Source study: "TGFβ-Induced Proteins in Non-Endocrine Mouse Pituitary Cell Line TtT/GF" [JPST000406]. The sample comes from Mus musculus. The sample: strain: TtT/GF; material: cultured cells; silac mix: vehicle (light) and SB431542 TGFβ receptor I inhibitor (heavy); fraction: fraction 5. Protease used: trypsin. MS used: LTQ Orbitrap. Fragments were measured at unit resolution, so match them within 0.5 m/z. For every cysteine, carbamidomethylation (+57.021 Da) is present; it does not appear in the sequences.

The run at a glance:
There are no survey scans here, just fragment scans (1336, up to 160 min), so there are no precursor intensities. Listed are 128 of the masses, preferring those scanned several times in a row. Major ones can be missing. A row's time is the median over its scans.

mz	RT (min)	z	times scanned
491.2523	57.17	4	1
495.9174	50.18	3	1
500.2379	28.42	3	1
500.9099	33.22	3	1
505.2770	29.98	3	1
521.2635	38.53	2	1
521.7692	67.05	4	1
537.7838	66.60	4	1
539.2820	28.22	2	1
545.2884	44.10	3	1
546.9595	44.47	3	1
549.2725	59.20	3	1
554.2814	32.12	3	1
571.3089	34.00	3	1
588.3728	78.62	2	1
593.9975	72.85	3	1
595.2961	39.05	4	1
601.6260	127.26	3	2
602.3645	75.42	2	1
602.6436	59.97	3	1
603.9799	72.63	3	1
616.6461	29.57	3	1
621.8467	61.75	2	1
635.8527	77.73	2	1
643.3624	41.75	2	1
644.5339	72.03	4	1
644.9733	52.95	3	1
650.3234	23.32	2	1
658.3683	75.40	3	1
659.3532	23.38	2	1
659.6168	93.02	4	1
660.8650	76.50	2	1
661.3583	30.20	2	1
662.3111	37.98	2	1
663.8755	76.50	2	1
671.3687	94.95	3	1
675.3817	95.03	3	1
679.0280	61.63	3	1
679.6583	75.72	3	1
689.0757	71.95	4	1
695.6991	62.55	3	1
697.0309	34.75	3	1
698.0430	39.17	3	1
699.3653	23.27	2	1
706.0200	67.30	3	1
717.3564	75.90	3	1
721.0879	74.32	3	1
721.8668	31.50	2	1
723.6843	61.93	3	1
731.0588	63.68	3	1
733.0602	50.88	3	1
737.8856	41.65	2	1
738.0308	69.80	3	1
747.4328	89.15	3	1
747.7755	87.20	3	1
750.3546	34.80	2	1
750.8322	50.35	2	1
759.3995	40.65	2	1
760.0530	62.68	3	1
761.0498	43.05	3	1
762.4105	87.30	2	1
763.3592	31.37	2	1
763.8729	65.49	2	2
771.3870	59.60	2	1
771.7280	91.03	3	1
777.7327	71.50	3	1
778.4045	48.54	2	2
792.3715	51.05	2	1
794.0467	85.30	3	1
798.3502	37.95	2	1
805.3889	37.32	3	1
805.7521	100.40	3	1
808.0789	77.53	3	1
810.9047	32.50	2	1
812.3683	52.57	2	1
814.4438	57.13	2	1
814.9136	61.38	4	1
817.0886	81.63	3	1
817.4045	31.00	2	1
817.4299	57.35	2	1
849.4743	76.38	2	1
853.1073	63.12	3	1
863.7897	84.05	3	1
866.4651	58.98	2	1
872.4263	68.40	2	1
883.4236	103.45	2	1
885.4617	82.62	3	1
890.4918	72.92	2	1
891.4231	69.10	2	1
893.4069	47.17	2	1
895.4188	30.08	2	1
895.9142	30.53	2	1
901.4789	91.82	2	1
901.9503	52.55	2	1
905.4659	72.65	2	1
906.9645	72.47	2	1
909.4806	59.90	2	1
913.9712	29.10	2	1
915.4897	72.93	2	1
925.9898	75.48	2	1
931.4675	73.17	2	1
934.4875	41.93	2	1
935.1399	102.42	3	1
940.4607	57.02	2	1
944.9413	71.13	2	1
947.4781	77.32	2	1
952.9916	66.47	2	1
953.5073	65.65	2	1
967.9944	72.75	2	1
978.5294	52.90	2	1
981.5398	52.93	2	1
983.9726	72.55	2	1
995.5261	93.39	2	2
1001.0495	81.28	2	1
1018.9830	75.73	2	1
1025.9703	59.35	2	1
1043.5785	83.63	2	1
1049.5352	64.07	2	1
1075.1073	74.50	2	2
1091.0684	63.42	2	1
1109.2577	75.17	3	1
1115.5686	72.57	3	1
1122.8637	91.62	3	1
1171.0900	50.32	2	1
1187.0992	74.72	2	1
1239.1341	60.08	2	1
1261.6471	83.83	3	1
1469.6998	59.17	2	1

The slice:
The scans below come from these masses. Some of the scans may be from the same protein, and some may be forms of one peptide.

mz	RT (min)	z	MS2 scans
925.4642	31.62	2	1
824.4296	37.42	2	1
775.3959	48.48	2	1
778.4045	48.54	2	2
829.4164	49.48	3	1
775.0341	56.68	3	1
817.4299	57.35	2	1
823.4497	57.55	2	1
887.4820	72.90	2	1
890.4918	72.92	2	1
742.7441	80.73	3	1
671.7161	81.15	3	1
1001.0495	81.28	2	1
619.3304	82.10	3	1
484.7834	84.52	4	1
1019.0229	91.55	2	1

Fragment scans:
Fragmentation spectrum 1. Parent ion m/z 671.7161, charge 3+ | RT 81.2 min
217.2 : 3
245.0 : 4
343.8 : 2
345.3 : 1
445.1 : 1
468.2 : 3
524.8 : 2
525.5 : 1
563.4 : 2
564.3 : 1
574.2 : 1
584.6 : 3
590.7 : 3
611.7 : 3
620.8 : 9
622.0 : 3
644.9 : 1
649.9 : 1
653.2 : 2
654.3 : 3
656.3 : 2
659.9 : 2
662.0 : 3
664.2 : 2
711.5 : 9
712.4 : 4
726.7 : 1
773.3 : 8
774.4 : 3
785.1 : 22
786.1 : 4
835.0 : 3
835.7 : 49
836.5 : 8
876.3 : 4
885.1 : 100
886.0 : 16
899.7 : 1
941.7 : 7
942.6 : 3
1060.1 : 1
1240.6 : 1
Peptide: MLVTFDEELR[+6.0201]PLPVSVR[+6.0201]
Conf.: secure
Peak annotations:
a2 217.2
b2 245.0
y8 2+ 468.2
y9 2+ 524.8
y5 563.4
y5 13C 564.3
b10 2+ 620.8
y11 2+ 654.3
y12 2+ 711.5
y7 773.3
y13 2+ 785.1
y14 2+ 835.7
y15 2+ 885.1
y16 2+ 941.7
b10 1240.6

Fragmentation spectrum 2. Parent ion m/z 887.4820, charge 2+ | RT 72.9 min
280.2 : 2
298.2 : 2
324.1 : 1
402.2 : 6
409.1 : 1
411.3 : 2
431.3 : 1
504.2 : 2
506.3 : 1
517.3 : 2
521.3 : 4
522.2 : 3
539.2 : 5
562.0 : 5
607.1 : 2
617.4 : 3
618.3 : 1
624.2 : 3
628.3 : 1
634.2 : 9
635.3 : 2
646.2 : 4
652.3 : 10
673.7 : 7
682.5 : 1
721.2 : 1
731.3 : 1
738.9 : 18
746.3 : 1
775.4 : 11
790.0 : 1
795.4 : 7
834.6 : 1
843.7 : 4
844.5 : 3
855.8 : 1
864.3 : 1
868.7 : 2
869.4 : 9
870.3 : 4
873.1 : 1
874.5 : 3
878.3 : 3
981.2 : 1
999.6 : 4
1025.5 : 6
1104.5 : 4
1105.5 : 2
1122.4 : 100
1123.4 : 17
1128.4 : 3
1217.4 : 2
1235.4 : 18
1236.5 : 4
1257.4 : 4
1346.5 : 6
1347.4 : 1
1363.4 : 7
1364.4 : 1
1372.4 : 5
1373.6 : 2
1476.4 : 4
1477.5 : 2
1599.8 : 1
Peptide: SPLLQLPHIEEDNLR
Conf.: secure
Peak annotations:
b3-H2O 280.2
b3 298.2
y3 402.2
b4 411.3
y8-H2O 2+ 504.2
y4 517.3
b5-H2O 521.3
b5 539.2
y9 2+ 562.0
a6 624.2
b6-H2O 634.2
y5 646.2
b6 652.3
y12 2+ 738.9
y6 775.4
y13 2+ 795.4
b8-NH3 869.4
b9 999.6
y8 1025.5
y9-H2O 1104.5
y9 1122.4
y9 13C 1123.4
b10 1128.4
y10 1235.4
y10 13C 1236.5
y11-NH3 1346.5
y11-NH3 13C 1347.4

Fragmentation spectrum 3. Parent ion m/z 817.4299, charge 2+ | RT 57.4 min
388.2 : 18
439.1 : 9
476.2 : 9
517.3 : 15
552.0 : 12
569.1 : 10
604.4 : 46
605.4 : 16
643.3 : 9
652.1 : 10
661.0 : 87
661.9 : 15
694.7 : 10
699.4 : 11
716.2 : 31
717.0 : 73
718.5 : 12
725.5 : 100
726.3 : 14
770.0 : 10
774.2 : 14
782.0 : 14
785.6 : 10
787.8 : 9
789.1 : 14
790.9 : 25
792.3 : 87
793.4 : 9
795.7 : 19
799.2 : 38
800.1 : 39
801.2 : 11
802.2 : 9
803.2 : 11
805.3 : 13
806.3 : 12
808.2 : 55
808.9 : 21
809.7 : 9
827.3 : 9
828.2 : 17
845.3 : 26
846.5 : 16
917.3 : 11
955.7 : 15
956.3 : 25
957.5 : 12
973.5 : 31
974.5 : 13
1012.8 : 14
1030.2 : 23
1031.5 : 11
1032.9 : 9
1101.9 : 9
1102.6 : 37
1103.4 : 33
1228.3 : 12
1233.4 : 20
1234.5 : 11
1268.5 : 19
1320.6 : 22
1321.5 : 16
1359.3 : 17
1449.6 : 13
Peptide: AIESMEQQLSELKK
Conf.: secure
Peak annotations:
y3 388.2
y4 517.3
y5 604.4
y5 13C 605.4
b6 or y11 2+ 661.0
y6 717.0
y12 2+ 725.5
y13 2+ 782.0
b7 789.1
parent-H2O 2+ 808.2
y7-H2O 827.3
y7 845.3
y7 13C 846.5
b8 917.3
y8 973.5
y8 13C 974.5
b9 1030.2
y9 1102.6
b11-H2O 1228.3
y10 1233.4
y10 13C 1234.5
y11 1320.6
y11 13C 1321.5
b12 1359.3
y12 1449.6

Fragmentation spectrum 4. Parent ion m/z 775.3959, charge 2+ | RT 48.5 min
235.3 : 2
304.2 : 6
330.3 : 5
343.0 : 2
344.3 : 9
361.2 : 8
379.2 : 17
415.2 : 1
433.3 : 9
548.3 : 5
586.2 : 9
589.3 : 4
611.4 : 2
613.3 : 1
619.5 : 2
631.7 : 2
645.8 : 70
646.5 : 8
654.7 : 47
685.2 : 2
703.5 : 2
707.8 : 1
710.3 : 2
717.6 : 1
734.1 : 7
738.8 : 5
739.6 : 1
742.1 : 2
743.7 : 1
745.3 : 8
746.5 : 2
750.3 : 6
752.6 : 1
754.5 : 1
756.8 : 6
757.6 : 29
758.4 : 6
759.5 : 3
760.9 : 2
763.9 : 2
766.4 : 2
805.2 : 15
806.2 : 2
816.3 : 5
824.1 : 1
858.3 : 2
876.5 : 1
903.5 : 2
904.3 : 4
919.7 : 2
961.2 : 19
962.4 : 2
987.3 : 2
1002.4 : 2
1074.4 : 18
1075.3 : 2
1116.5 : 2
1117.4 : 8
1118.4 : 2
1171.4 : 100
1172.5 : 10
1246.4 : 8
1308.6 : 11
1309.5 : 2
Peptide: LQHPLGVAWDEER
Conf.: secure
Peak annotations:
y2 304.2
b3-H2O 361.2
b3 379.2
y3 433.3
y4 548.3
y10 2+ 586.2
b5 589.3
y11-H2O 2+ 645.8
y11 2+ 654.7
y5 734.1
b7 745.3
b7 13C 746.5
y6 805.2
y6 13C 806.2
b8 816.3
y7 904.3
y8 961.2
y8 13C 962.4
b9 1002.4
y9 1074.4
y9 13C 1075.3
b10 1117.4
b10 13C 1118.4
y10 1171.4
y10 13C 1172.5
b11 1246.4
y11 1308.6
y11 13C 1309.5

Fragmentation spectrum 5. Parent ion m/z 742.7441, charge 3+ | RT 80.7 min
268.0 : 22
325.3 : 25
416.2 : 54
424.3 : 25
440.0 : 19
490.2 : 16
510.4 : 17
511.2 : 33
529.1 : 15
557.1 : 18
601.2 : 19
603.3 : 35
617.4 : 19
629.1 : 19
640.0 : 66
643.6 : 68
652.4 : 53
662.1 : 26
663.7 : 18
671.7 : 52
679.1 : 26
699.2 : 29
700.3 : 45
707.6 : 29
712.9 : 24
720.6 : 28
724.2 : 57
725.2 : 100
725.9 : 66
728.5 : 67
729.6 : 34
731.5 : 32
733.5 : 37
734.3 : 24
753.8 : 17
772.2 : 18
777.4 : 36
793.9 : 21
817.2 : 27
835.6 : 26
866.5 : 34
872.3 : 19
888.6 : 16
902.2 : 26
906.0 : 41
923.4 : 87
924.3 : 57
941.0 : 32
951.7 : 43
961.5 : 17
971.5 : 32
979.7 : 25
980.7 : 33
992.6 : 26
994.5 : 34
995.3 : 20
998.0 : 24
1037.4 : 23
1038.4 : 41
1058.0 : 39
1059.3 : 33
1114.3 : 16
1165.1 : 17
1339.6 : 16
Peptide: K[+6.0201]PALPYTPGSDVAGIIESVGDK[+6.0201]
Conf.: secure
Peak annotations:
y2 268.0
b4 416.2
y4 424.3
y5 511.2
b13 2+ 652.4
y15 2+ 725.2
b15-H2O 2+ 728.5
b7 777.4
b16 2+ 793.9
y8 866.5
b18 2+ 902.2
y18 2+ 906.0
y9 923.4
y9 13C 924.3
b19 2+ 951.7
y10 994.5
y10 13C 995.3
y20 2+ 998.0
b21 2+ or y21-H2O 2+ 1037.4

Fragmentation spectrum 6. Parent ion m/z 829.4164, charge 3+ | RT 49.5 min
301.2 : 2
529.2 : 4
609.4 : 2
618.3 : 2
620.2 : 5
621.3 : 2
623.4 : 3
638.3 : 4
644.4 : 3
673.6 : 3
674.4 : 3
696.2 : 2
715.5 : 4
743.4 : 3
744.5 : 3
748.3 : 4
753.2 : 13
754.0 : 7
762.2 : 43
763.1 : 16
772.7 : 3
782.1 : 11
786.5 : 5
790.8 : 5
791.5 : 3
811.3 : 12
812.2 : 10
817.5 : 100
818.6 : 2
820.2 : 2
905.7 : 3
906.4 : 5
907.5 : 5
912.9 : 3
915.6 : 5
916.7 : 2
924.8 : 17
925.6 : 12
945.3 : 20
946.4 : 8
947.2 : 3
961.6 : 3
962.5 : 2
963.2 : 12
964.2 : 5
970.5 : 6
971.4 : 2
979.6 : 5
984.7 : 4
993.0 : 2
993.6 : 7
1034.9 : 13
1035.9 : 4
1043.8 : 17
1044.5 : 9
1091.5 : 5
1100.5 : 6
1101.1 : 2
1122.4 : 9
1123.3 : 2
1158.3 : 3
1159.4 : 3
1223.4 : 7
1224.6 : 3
Peptide: ENGVTHPIDYHTTDYVDEIK[+6.0201]K[+6.0201]
Conf.: secure
Peak annotations:
y4 529.2
b6-H2O 620.2
b6-H2O 13C 621.3
y5 644.4
y6 743.4
y12-H2O 2+ 753.2
y12 2+ 762.2
b14-H2O 2+ or b14-NH3 2+ 782.1
b14 2+ 790.8
y13-NH3 2+ or y13-H2O 2+ 811.3
y7 906.4
y15 2+ 924.8
b9-H2O 945.3
b9-H2O 13C 946.4
b9 963.2
b9 13C 964.2
b18-H2O 2+ or y17-H2O 2+ 1034.9
b18 2+ or y17 2+ 1043.8
b19 2+ 1100.5
y9 1122.4
y9 13C 1123.3
y10 1223.4
y10 13C 1224.6

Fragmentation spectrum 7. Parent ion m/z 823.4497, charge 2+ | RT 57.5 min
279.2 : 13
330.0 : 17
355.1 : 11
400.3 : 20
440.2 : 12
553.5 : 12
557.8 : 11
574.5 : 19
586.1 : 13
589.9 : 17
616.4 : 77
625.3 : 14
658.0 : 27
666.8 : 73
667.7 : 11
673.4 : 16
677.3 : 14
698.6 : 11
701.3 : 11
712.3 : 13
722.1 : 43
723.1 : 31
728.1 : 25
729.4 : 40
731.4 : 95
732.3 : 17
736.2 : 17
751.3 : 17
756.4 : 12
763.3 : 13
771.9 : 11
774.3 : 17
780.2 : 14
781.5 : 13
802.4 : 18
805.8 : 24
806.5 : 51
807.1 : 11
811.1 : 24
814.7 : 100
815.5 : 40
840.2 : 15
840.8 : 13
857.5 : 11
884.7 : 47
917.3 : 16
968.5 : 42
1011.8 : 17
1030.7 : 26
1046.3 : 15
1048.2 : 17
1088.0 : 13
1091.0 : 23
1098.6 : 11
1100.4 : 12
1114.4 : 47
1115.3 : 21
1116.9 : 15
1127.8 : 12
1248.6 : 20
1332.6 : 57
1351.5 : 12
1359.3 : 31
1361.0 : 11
Compared with scan 3, this peptide measures about 12.04 Da heavier. Recurring here: that scan's b8. Moved by the same mass: scan 3's y3 to 400.3, y5 to 616.4, y6 to 729.4, y7 to 857.5, y9 to 1114.4.
Peptide: AIESMEQQLSELK[+6.0201]K[+6.0201]
Conf.: secure
Peak annotations:
y3 400.3
y9 2+ 557.8
y5 616.4
y11 2+ 666.8
y6 729.4
y12 2+ 731.4
parent-H2O 2+ 814.7
y7 857.5
b8 917.3
b10-NH3 1100.4
y9 1114.4
y9 13C 1115.3
y11 1332.6

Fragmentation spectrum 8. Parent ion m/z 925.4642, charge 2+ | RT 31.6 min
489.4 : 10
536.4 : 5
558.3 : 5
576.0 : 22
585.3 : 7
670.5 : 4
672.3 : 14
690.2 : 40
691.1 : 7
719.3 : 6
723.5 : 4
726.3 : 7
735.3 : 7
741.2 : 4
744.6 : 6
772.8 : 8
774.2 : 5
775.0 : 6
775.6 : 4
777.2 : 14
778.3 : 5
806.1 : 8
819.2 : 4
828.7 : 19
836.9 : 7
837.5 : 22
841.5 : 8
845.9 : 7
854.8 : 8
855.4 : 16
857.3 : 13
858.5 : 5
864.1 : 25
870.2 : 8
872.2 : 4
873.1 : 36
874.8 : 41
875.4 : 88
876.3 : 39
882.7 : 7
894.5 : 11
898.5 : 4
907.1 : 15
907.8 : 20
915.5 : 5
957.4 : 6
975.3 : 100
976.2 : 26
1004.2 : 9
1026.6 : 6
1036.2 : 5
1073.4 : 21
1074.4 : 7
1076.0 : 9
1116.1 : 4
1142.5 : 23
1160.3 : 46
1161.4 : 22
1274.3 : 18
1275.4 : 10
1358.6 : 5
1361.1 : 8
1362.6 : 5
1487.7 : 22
Peptide: K[+6.0201]PASVSPTTPTSPTEGEAS
Conf.: secure
Peak annotations:
b6-H2O 558.3
y6-NH3 or b6 576.0
y7 690.2
y7 13C 691.1
b16 2+ 772.8
b8 774.2
y8 777.2
y8 13C 778.3
b17 2+ 837.5
b9-H2O 857.3
b18 2+ 873.1
b9 875.4
b9 13C 876.3
y10-H2O 957.4
y10 975.3
y10 13C 976.2
b11 1073.4
b11 13C 1074.4
b12-H2O 1142.5
y13 1274.3
y13 13C 1275.4
b14 1358.6
b15 1487.7

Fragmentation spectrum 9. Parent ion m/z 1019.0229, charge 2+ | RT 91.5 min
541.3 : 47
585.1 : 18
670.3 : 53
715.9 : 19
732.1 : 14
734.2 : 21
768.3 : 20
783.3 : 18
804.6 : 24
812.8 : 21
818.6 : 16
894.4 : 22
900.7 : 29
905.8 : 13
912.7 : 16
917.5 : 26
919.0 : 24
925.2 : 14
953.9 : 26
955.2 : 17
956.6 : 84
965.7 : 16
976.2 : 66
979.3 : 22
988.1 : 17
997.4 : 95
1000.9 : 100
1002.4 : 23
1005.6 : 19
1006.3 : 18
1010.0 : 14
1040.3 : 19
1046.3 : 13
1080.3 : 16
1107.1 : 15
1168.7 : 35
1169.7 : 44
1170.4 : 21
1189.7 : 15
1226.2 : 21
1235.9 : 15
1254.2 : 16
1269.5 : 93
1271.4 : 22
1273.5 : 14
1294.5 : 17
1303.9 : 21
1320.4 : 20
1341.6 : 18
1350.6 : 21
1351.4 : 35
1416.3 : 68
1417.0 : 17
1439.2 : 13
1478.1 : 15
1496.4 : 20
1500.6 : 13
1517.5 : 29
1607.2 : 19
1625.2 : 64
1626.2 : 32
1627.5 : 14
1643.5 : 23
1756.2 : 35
Peptide: SISMTTFTQQEIEFLQK[+6.0201]
Conf.: secure
Peak annotations:
y4 541.3
y5 670.3
b7 768.3
y6 783.3
y7-H2O 894.4
y15 2+ 919.0
b9-H2O 979.3
b9 997.4
parent-H2O 2+ 1010.0
y8 1040.3
y9 1168.7
y10 1269.5
b12-NH3 1350.6
b13 1496.4
y12-NH3 1500.6
y12 1517.5

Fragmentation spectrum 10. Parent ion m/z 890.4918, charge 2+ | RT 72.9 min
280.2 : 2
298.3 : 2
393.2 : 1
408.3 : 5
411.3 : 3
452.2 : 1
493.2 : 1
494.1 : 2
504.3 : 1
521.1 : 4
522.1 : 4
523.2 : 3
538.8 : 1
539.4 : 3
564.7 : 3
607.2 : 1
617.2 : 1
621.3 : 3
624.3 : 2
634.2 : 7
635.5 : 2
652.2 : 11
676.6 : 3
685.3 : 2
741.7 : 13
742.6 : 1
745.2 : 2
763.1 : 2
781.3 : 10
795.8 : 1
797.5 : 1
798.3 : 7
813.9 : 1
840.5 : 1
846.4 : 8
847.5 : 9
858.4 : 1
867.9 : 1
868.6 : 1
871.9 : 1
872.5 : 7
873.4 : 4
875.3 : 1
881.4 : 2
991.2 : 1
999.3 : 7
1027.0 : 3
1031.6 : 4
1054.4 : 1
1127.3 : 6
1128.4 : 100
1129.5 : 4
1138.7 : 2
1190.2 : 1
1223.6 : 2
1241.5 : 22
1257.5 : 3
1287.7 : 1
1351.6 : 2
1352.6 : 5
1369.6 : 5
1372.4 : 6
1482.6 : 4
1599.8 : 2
Compared with scan 2, the neutral mass is about 6.02 Da heavier. Shared peaks include that scan's b3, b4, b5 and b9. Shifted by that mass: that scan's y3 to 408.3, y6 to 781.3, y8 to 1031.6, y9 to 1128.4, y10 to 1241.5.
Peptide: SPLLQLPHIEEDNLR[+6.0201]
Conf.: secure
Peak annotations:
b3-H2O 280.2
b3 298.3
y3 408.3
b4 411.3
b5-H2O 521.1
b5 539.4
y10 2+ 621.3
a6 624.3
y5 or b6 652.2
y12 2+ 741.7
y6 781.3
y13 2+ 798.3
b9 999.3
y8 1031.6
y9 1128.4
y9 13C 1129.5
y10 1241.5
b11 1257.5
y11-NH3 1352.6
y11 1369.6
b12 1372.4
y12 1482.6

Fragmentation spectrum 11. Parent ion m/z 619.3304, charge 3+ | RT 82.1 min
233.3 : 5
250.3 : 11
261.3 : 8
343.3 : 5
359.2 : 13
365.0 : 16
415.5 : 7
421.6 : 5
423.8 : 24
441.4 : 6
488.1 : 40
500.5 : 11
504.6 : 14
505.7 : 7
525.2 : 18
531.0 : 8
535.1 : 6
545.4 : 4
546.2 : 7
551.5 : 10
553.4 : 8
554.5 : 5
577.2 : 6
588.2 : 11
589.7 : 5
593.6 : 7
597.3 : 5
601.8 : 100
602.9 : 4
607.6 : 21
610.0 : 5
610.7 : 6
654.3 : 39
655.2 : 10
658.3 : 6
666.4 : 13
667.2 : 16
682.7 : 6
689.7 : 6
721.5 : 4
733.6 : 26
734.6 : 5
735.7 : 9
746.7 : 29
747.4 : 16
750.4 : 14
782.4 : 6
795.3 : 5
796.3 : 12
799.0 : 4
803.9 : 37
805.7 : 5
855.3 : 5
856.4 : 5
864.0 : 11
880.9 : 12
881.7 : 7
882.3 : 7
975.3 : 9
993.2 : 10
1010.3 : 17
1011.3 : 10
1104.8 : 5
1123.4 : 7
Peptide: AHLLAQVIENLECDPK[+6.0201]
Conf.: secure
Peak annotations:
y2 250.3
y3 365.0
b8 2+ 423.8
y7 2+ 441.4
b9 2+ 488.1
y4 525.2
b10 2+ 545.4
b11 2+ 601.8
y5 654.3
y5 13C 655.2
b12 2+ 666.4
b7 733.6
b7 13C 734.6
b13 2+ 746.7
y6-NH3 750.4
b14 2+ 803.9
b9 975.3
y8 1010.3
y8 13C 1011.3
y9 1123.4

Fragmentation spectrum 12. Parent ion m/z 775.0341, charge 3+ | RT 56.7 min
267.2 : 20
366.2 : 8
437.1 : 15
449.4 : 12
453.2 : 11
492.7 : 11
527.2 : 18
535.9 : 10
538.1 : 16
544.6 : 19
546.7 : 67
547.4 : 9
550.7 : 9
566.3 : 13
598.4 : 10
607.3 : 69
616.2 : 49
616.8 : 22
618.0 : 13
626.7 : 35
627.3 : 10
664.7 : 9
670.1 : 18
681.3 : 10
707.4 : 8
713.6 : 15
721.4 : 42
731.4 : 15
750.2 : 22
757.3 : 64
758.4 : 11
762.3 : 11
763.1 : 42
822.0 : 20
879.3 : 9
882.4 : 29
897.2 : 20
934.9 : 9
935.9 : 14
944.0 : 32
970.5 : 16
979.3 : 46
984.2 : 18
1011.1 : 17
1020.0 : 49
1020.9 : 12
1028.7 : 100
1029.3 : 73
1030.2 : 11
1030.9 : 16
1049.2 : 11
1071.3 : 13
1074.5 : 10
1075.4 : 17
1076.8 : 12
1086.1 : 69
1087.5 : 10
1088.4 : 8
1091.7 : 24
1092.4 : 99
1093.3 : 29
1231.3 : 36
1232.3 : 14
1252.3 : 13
Peptide: AHIMPAEFSSCPLNSDEAVNK[+6.0201]
Conf.: secure
Peak annotations:
y2 267.2
y3 366.2
y4 437.1
b8 2+ 449.4
b4 453.2
b9 2+ 492.7
b10-H2O 2+ 527.2
b10 2+ 535.9
y10 2+ 546.7
y5 566.3
b11-H2O 2+ 607.3
b11 2+ 616.2
y11 2+ 626.7
b12 2+ 664.7
y12 2+ 670.1
y6 681.3
y13 2+ 713.6
b13 2+ 721.4
b7 750.2
b15 2+ 822.0
b16 2+ or b8-H2O 879.3
y8 882.4
b8 897.2
b17-H2O 2+ 934.9
y17 2+ 935.9
b17 2+ 944.0
b18-H2O 2+ 970.5
b18 2+ 979.3
b9 984.2
b19-H2O 2+ 1020.0
b19 2+ 1028.7
b10 1071.3
b20 2+ 1086.1
y10 1092.4
y10 13C 1093.3
b11 1231.3
b11 13C 1232.3
y11 1252.3

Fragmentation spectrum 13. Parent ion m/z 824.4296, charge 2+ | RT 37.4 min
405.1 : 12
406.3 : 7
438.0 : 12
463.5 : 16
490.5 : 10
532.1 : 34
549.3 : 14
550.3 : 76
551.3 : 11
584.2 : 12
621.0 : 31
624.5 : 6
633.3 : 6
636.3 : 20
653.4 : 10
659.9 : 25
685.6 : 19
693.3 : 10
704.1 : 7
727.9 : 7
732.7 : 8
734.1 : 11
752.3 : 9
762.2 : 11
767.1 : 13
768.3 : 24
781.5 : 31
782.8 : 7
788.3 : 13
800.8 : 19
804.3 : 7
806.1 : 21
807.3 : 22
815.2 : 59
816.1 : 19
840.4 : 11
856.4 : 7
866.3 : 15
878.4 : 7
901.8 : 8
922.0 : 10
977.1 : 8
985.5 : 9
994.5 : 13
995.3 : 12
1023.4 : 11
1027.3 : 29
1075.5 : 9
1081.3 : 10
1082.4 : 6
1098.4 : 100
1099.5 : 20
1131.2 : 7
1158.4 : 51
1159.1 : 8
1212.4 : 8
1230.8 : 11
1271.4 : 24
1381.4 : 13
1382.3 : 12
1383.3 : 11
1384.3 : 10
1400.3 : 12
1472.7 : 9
Peptide: LK[+6.0201]EIYENMAPGENK[+6.0201]
Conf.: secure
Peak annotations:
y5-H2O 532.1
y5 550.3
y5 13C 551.3
y6 621.0
b5-NH3 or y11 2+ 636.3
b5 653.4
y7 752.3
parent-H2O 2+ 815.2
y8 866.3
b7-H2O 878.4
b8 1027.3
b9-NH3 1081.3
b9-NH3 13C 1082.4
b9 1098.4
b9 13C 1099.5
y10 1158.4
y11 1271.4
b12 1381.4
b12 13C 1382.3

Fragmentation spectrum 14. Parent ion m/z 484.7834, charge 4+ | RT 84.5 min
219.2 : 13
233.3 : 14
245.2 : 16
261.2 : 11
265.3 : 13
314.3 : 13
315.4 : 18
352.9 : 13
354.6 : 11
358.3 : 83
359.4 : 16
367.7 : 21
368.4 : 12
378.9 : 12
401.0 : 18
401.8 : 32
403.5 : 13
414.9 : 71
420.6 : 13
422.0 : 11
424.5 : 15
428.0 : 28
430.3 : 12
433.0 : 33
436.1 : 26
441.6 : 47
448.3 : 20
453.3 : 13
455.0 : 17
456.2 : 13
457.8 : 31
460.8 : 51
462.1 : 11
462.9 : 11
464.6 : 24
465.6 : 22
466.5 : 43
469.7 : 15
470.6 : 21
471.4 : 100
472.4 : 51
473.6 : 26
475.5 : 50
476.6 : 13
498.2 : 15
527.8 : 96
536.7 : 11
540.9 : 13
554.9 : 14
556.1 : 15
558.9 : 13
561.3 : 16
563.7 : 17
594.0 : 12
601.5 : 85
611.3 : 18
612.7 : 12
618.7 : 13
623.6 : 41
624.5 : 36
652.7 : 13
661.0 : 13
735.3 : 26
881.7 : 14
Peptide: LK[+6.0201]DEGWFLILGEVDK[+6.0201]R[+6.0201]
Conf.: secure
Peak annotations:
y2 315.4
y6 2+ 358.3
b6 2+ 368.4
y7 2+ 414.9
y3 430.3
b7 2+ 441.6
y8 2+ 471.4
b8 2+ 498.2
y9 2+ 527.8
b9 2+ 554.9
y10 2+ 601.5
b10 2+ 611.3
b6 735.3

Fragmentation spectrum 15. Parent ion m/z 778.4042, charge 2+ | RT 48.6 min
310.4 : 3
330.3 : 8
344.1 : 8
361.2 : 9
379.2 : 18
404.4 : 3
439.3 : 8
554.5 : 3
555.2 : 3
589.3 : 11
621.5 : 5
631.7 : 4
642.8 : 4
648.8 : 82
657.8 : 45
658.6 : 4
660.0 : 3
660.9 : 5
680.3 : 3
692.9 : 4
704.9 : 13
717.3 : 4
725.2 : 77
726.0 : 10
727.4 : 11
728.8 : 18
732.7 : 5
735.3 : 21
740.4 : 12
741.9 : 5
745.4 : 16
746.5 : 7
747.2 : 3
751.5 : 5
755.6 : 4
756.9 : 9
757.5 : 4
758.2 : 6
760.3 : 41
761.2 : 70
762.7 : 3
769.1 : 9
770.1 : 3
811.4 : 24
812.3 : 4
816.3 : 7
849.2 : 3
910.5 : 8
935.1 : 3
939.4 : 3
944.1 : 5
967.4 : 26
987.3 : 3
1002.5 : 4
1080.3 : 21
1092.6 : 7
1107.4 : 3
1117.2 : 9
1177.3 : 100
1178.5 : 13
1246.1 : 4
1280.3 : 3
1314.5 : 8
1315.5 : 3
Relative to scan 4, this peptide measures about 6.02 Da heavier. Shared peaks include scan 4's b3, b5, b7, b8 and b9. Shifted by that mass: that scan's y3 to 439.3, y5 to 740.4, y6 to 811.4, y7 to 910.5, y8 to 967.4.
Peptide: LQHPLGVAWDEER[+6.0201]
Conf.: secure
Peak annotations:
b3-H2O 361.2
b3 379.2
y3 439.3
b5 589.3
y11-H2O 2+ 648.8
y11 2+ 657.8
b7-H2O 727.4
y5 740.4
b7 745.4
b7 13C 746.5
parent-H2O 2+ 769.1
y6 811.4
y6 13C 812.3
b8 816.3
y7 910.5
y8 967.4
b9 1002.5
y9 1080.3
y10 1177.3
y10 13C 1178.5
y11 1314.5
y11 13C 1315.5

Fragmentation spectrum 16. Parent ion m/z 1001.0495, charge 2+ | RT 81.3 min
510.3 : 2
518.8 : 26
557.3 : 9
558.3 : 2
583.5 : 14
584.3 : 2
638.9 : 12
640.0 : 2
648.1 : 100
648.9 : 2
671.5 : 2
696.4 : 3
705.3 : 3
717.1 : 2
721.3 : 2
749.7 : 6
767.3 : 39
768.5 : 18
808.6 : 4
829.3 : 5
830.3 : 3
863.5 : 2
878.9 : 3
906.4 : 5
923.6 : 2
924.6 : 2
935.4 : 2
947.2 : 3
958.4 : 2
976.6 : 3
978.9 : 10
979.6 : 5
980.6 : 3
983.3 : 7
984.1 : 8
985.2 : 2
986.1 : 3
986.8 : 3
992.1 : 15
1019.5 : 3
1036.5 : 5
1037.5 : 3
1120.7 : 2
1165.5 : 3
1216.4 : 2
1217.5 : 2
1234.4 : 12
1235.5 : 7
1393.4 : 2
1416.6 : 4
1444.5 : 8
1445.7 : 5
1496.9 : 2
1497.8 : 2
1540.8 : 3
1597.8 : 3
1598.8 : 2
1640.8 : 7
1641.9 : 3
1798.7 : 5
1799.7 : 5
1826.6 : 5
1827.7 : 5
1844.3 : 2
Compared with scan 1, the neutral mass is about 12.04 Da lighter. Shifted by that mass, divided by the ion's charge: that scan's y9 2+ to 518.8, y11 2+ to 648.1, y12 2+ to 705.3, y14 2+ to 829.3, y15 2+ to 878.9.
Peptide: MLVTFDEELRPLPVSVR
Conf.: secure
Peak annotations:
y9 2+ 518.8
y5 557.3
y5 13C 558.3
y10 2+ 583.5
y11-H2O 2+ 638.9
y11 2+ 648.1
y12 2+ 705.3
y7 767.3
y7 13C 768.5
y14 2+ 829.3
y15 2+ 878.9
y8-NH3 906.4
y8 923.6
y16 2+ 935.4
b8-H2O 947.2
parent-H2O 2+ 992.1
y9-NH3 1019.5
y9 1036.5
y9 13C 1037.5
y10 1165.5
b10-H2O 1216.4
b10-NH3 1217.5
b10 1234.4
b10 13C 1235.5
a12 1416.6
b12 1444.5
b12 13C 1445.7
b16 1826.6
b16 13C 1827.7

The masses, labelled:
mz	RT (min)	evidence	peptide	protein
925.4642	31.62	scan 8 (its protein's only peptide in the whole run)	K[+6.0201]PASVSPTTPTSPTEGEAS	Dync1li1 (rests on one peptide)
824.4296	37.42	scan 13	LK[+6.0201]EIYENMAPGENK[+6.0201]	Psmd2
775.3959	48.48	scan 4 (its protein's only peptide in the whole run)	LQHPLGVAWDEER	Nhlrc2 (rests on one peptide)
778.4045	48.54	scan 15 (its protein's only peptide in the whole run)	LQHPLGVAWDEER[+6.0201]	Nhlrc2 (rests on one peptide)
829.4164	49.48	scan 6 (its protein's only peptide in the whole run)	ENGVTHPIDYHTTDYVDEIK[+6.0201]K[+6.0201]	Vat1 (rests on one peptide)
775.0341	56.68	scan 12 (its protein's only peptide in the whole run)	AHIMPAEFSSCPLNSDEAVNK[+6.0201]	Ester hydrolase C11orf54 homolog (Q91V76) (rests on one peptide)
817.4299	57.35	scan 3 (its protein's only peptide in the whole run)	AIESMEQQLSELKK	Tpr (rests on one peptide)
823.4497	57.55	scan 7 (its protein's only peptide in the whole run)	AIESMEQQLSELK[+6.0201]K[+6.0201]	Tpr (rests on one peptide)
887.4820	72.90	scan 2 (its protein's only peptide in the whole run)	SPLLQLPHIEEDNLR	Sec63 (rests on one peptide)
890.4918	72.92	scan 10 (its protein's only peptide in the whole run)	SPLLQLPHIEEDNLR[+6.0201]	Sec63 (rests on one peptide)
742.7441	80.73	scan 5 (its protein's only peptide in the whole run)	K[+6.0201]PALPYTPGSDVAGIIESVGDK[+6.0201]	Cryz (rests on one peptide)
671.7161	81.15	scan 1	MLVTFDEELR[+6.0201]PLPVSVR[+6.0201]	Psmd2
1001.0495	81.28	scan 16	MLVTFDEELRPLPVSVR	Psmd2
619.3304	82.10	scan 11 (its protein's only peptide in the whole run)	AHLLAQVIENLECDPK[+6.0201]	Dcps (rests on one peptide)
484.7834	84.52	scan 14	LK[+6.0201]DEGWFLILGEVDK[+6.0201]R[+6.0201]	Ascc3
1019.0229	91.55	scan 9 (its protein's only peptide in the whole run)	SISMTTFTQQEIEFLQK[+6.0201]	Agfg1 (rests on one peptide)

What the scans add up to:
- Scans 1, 13 and 16: 2 peptides of 26S proteasome non-ATPase regulatory subunit 2 (Psmd2, Q8VDM4). These scans cover residues 106-119 and 829-845 of its 908 residues.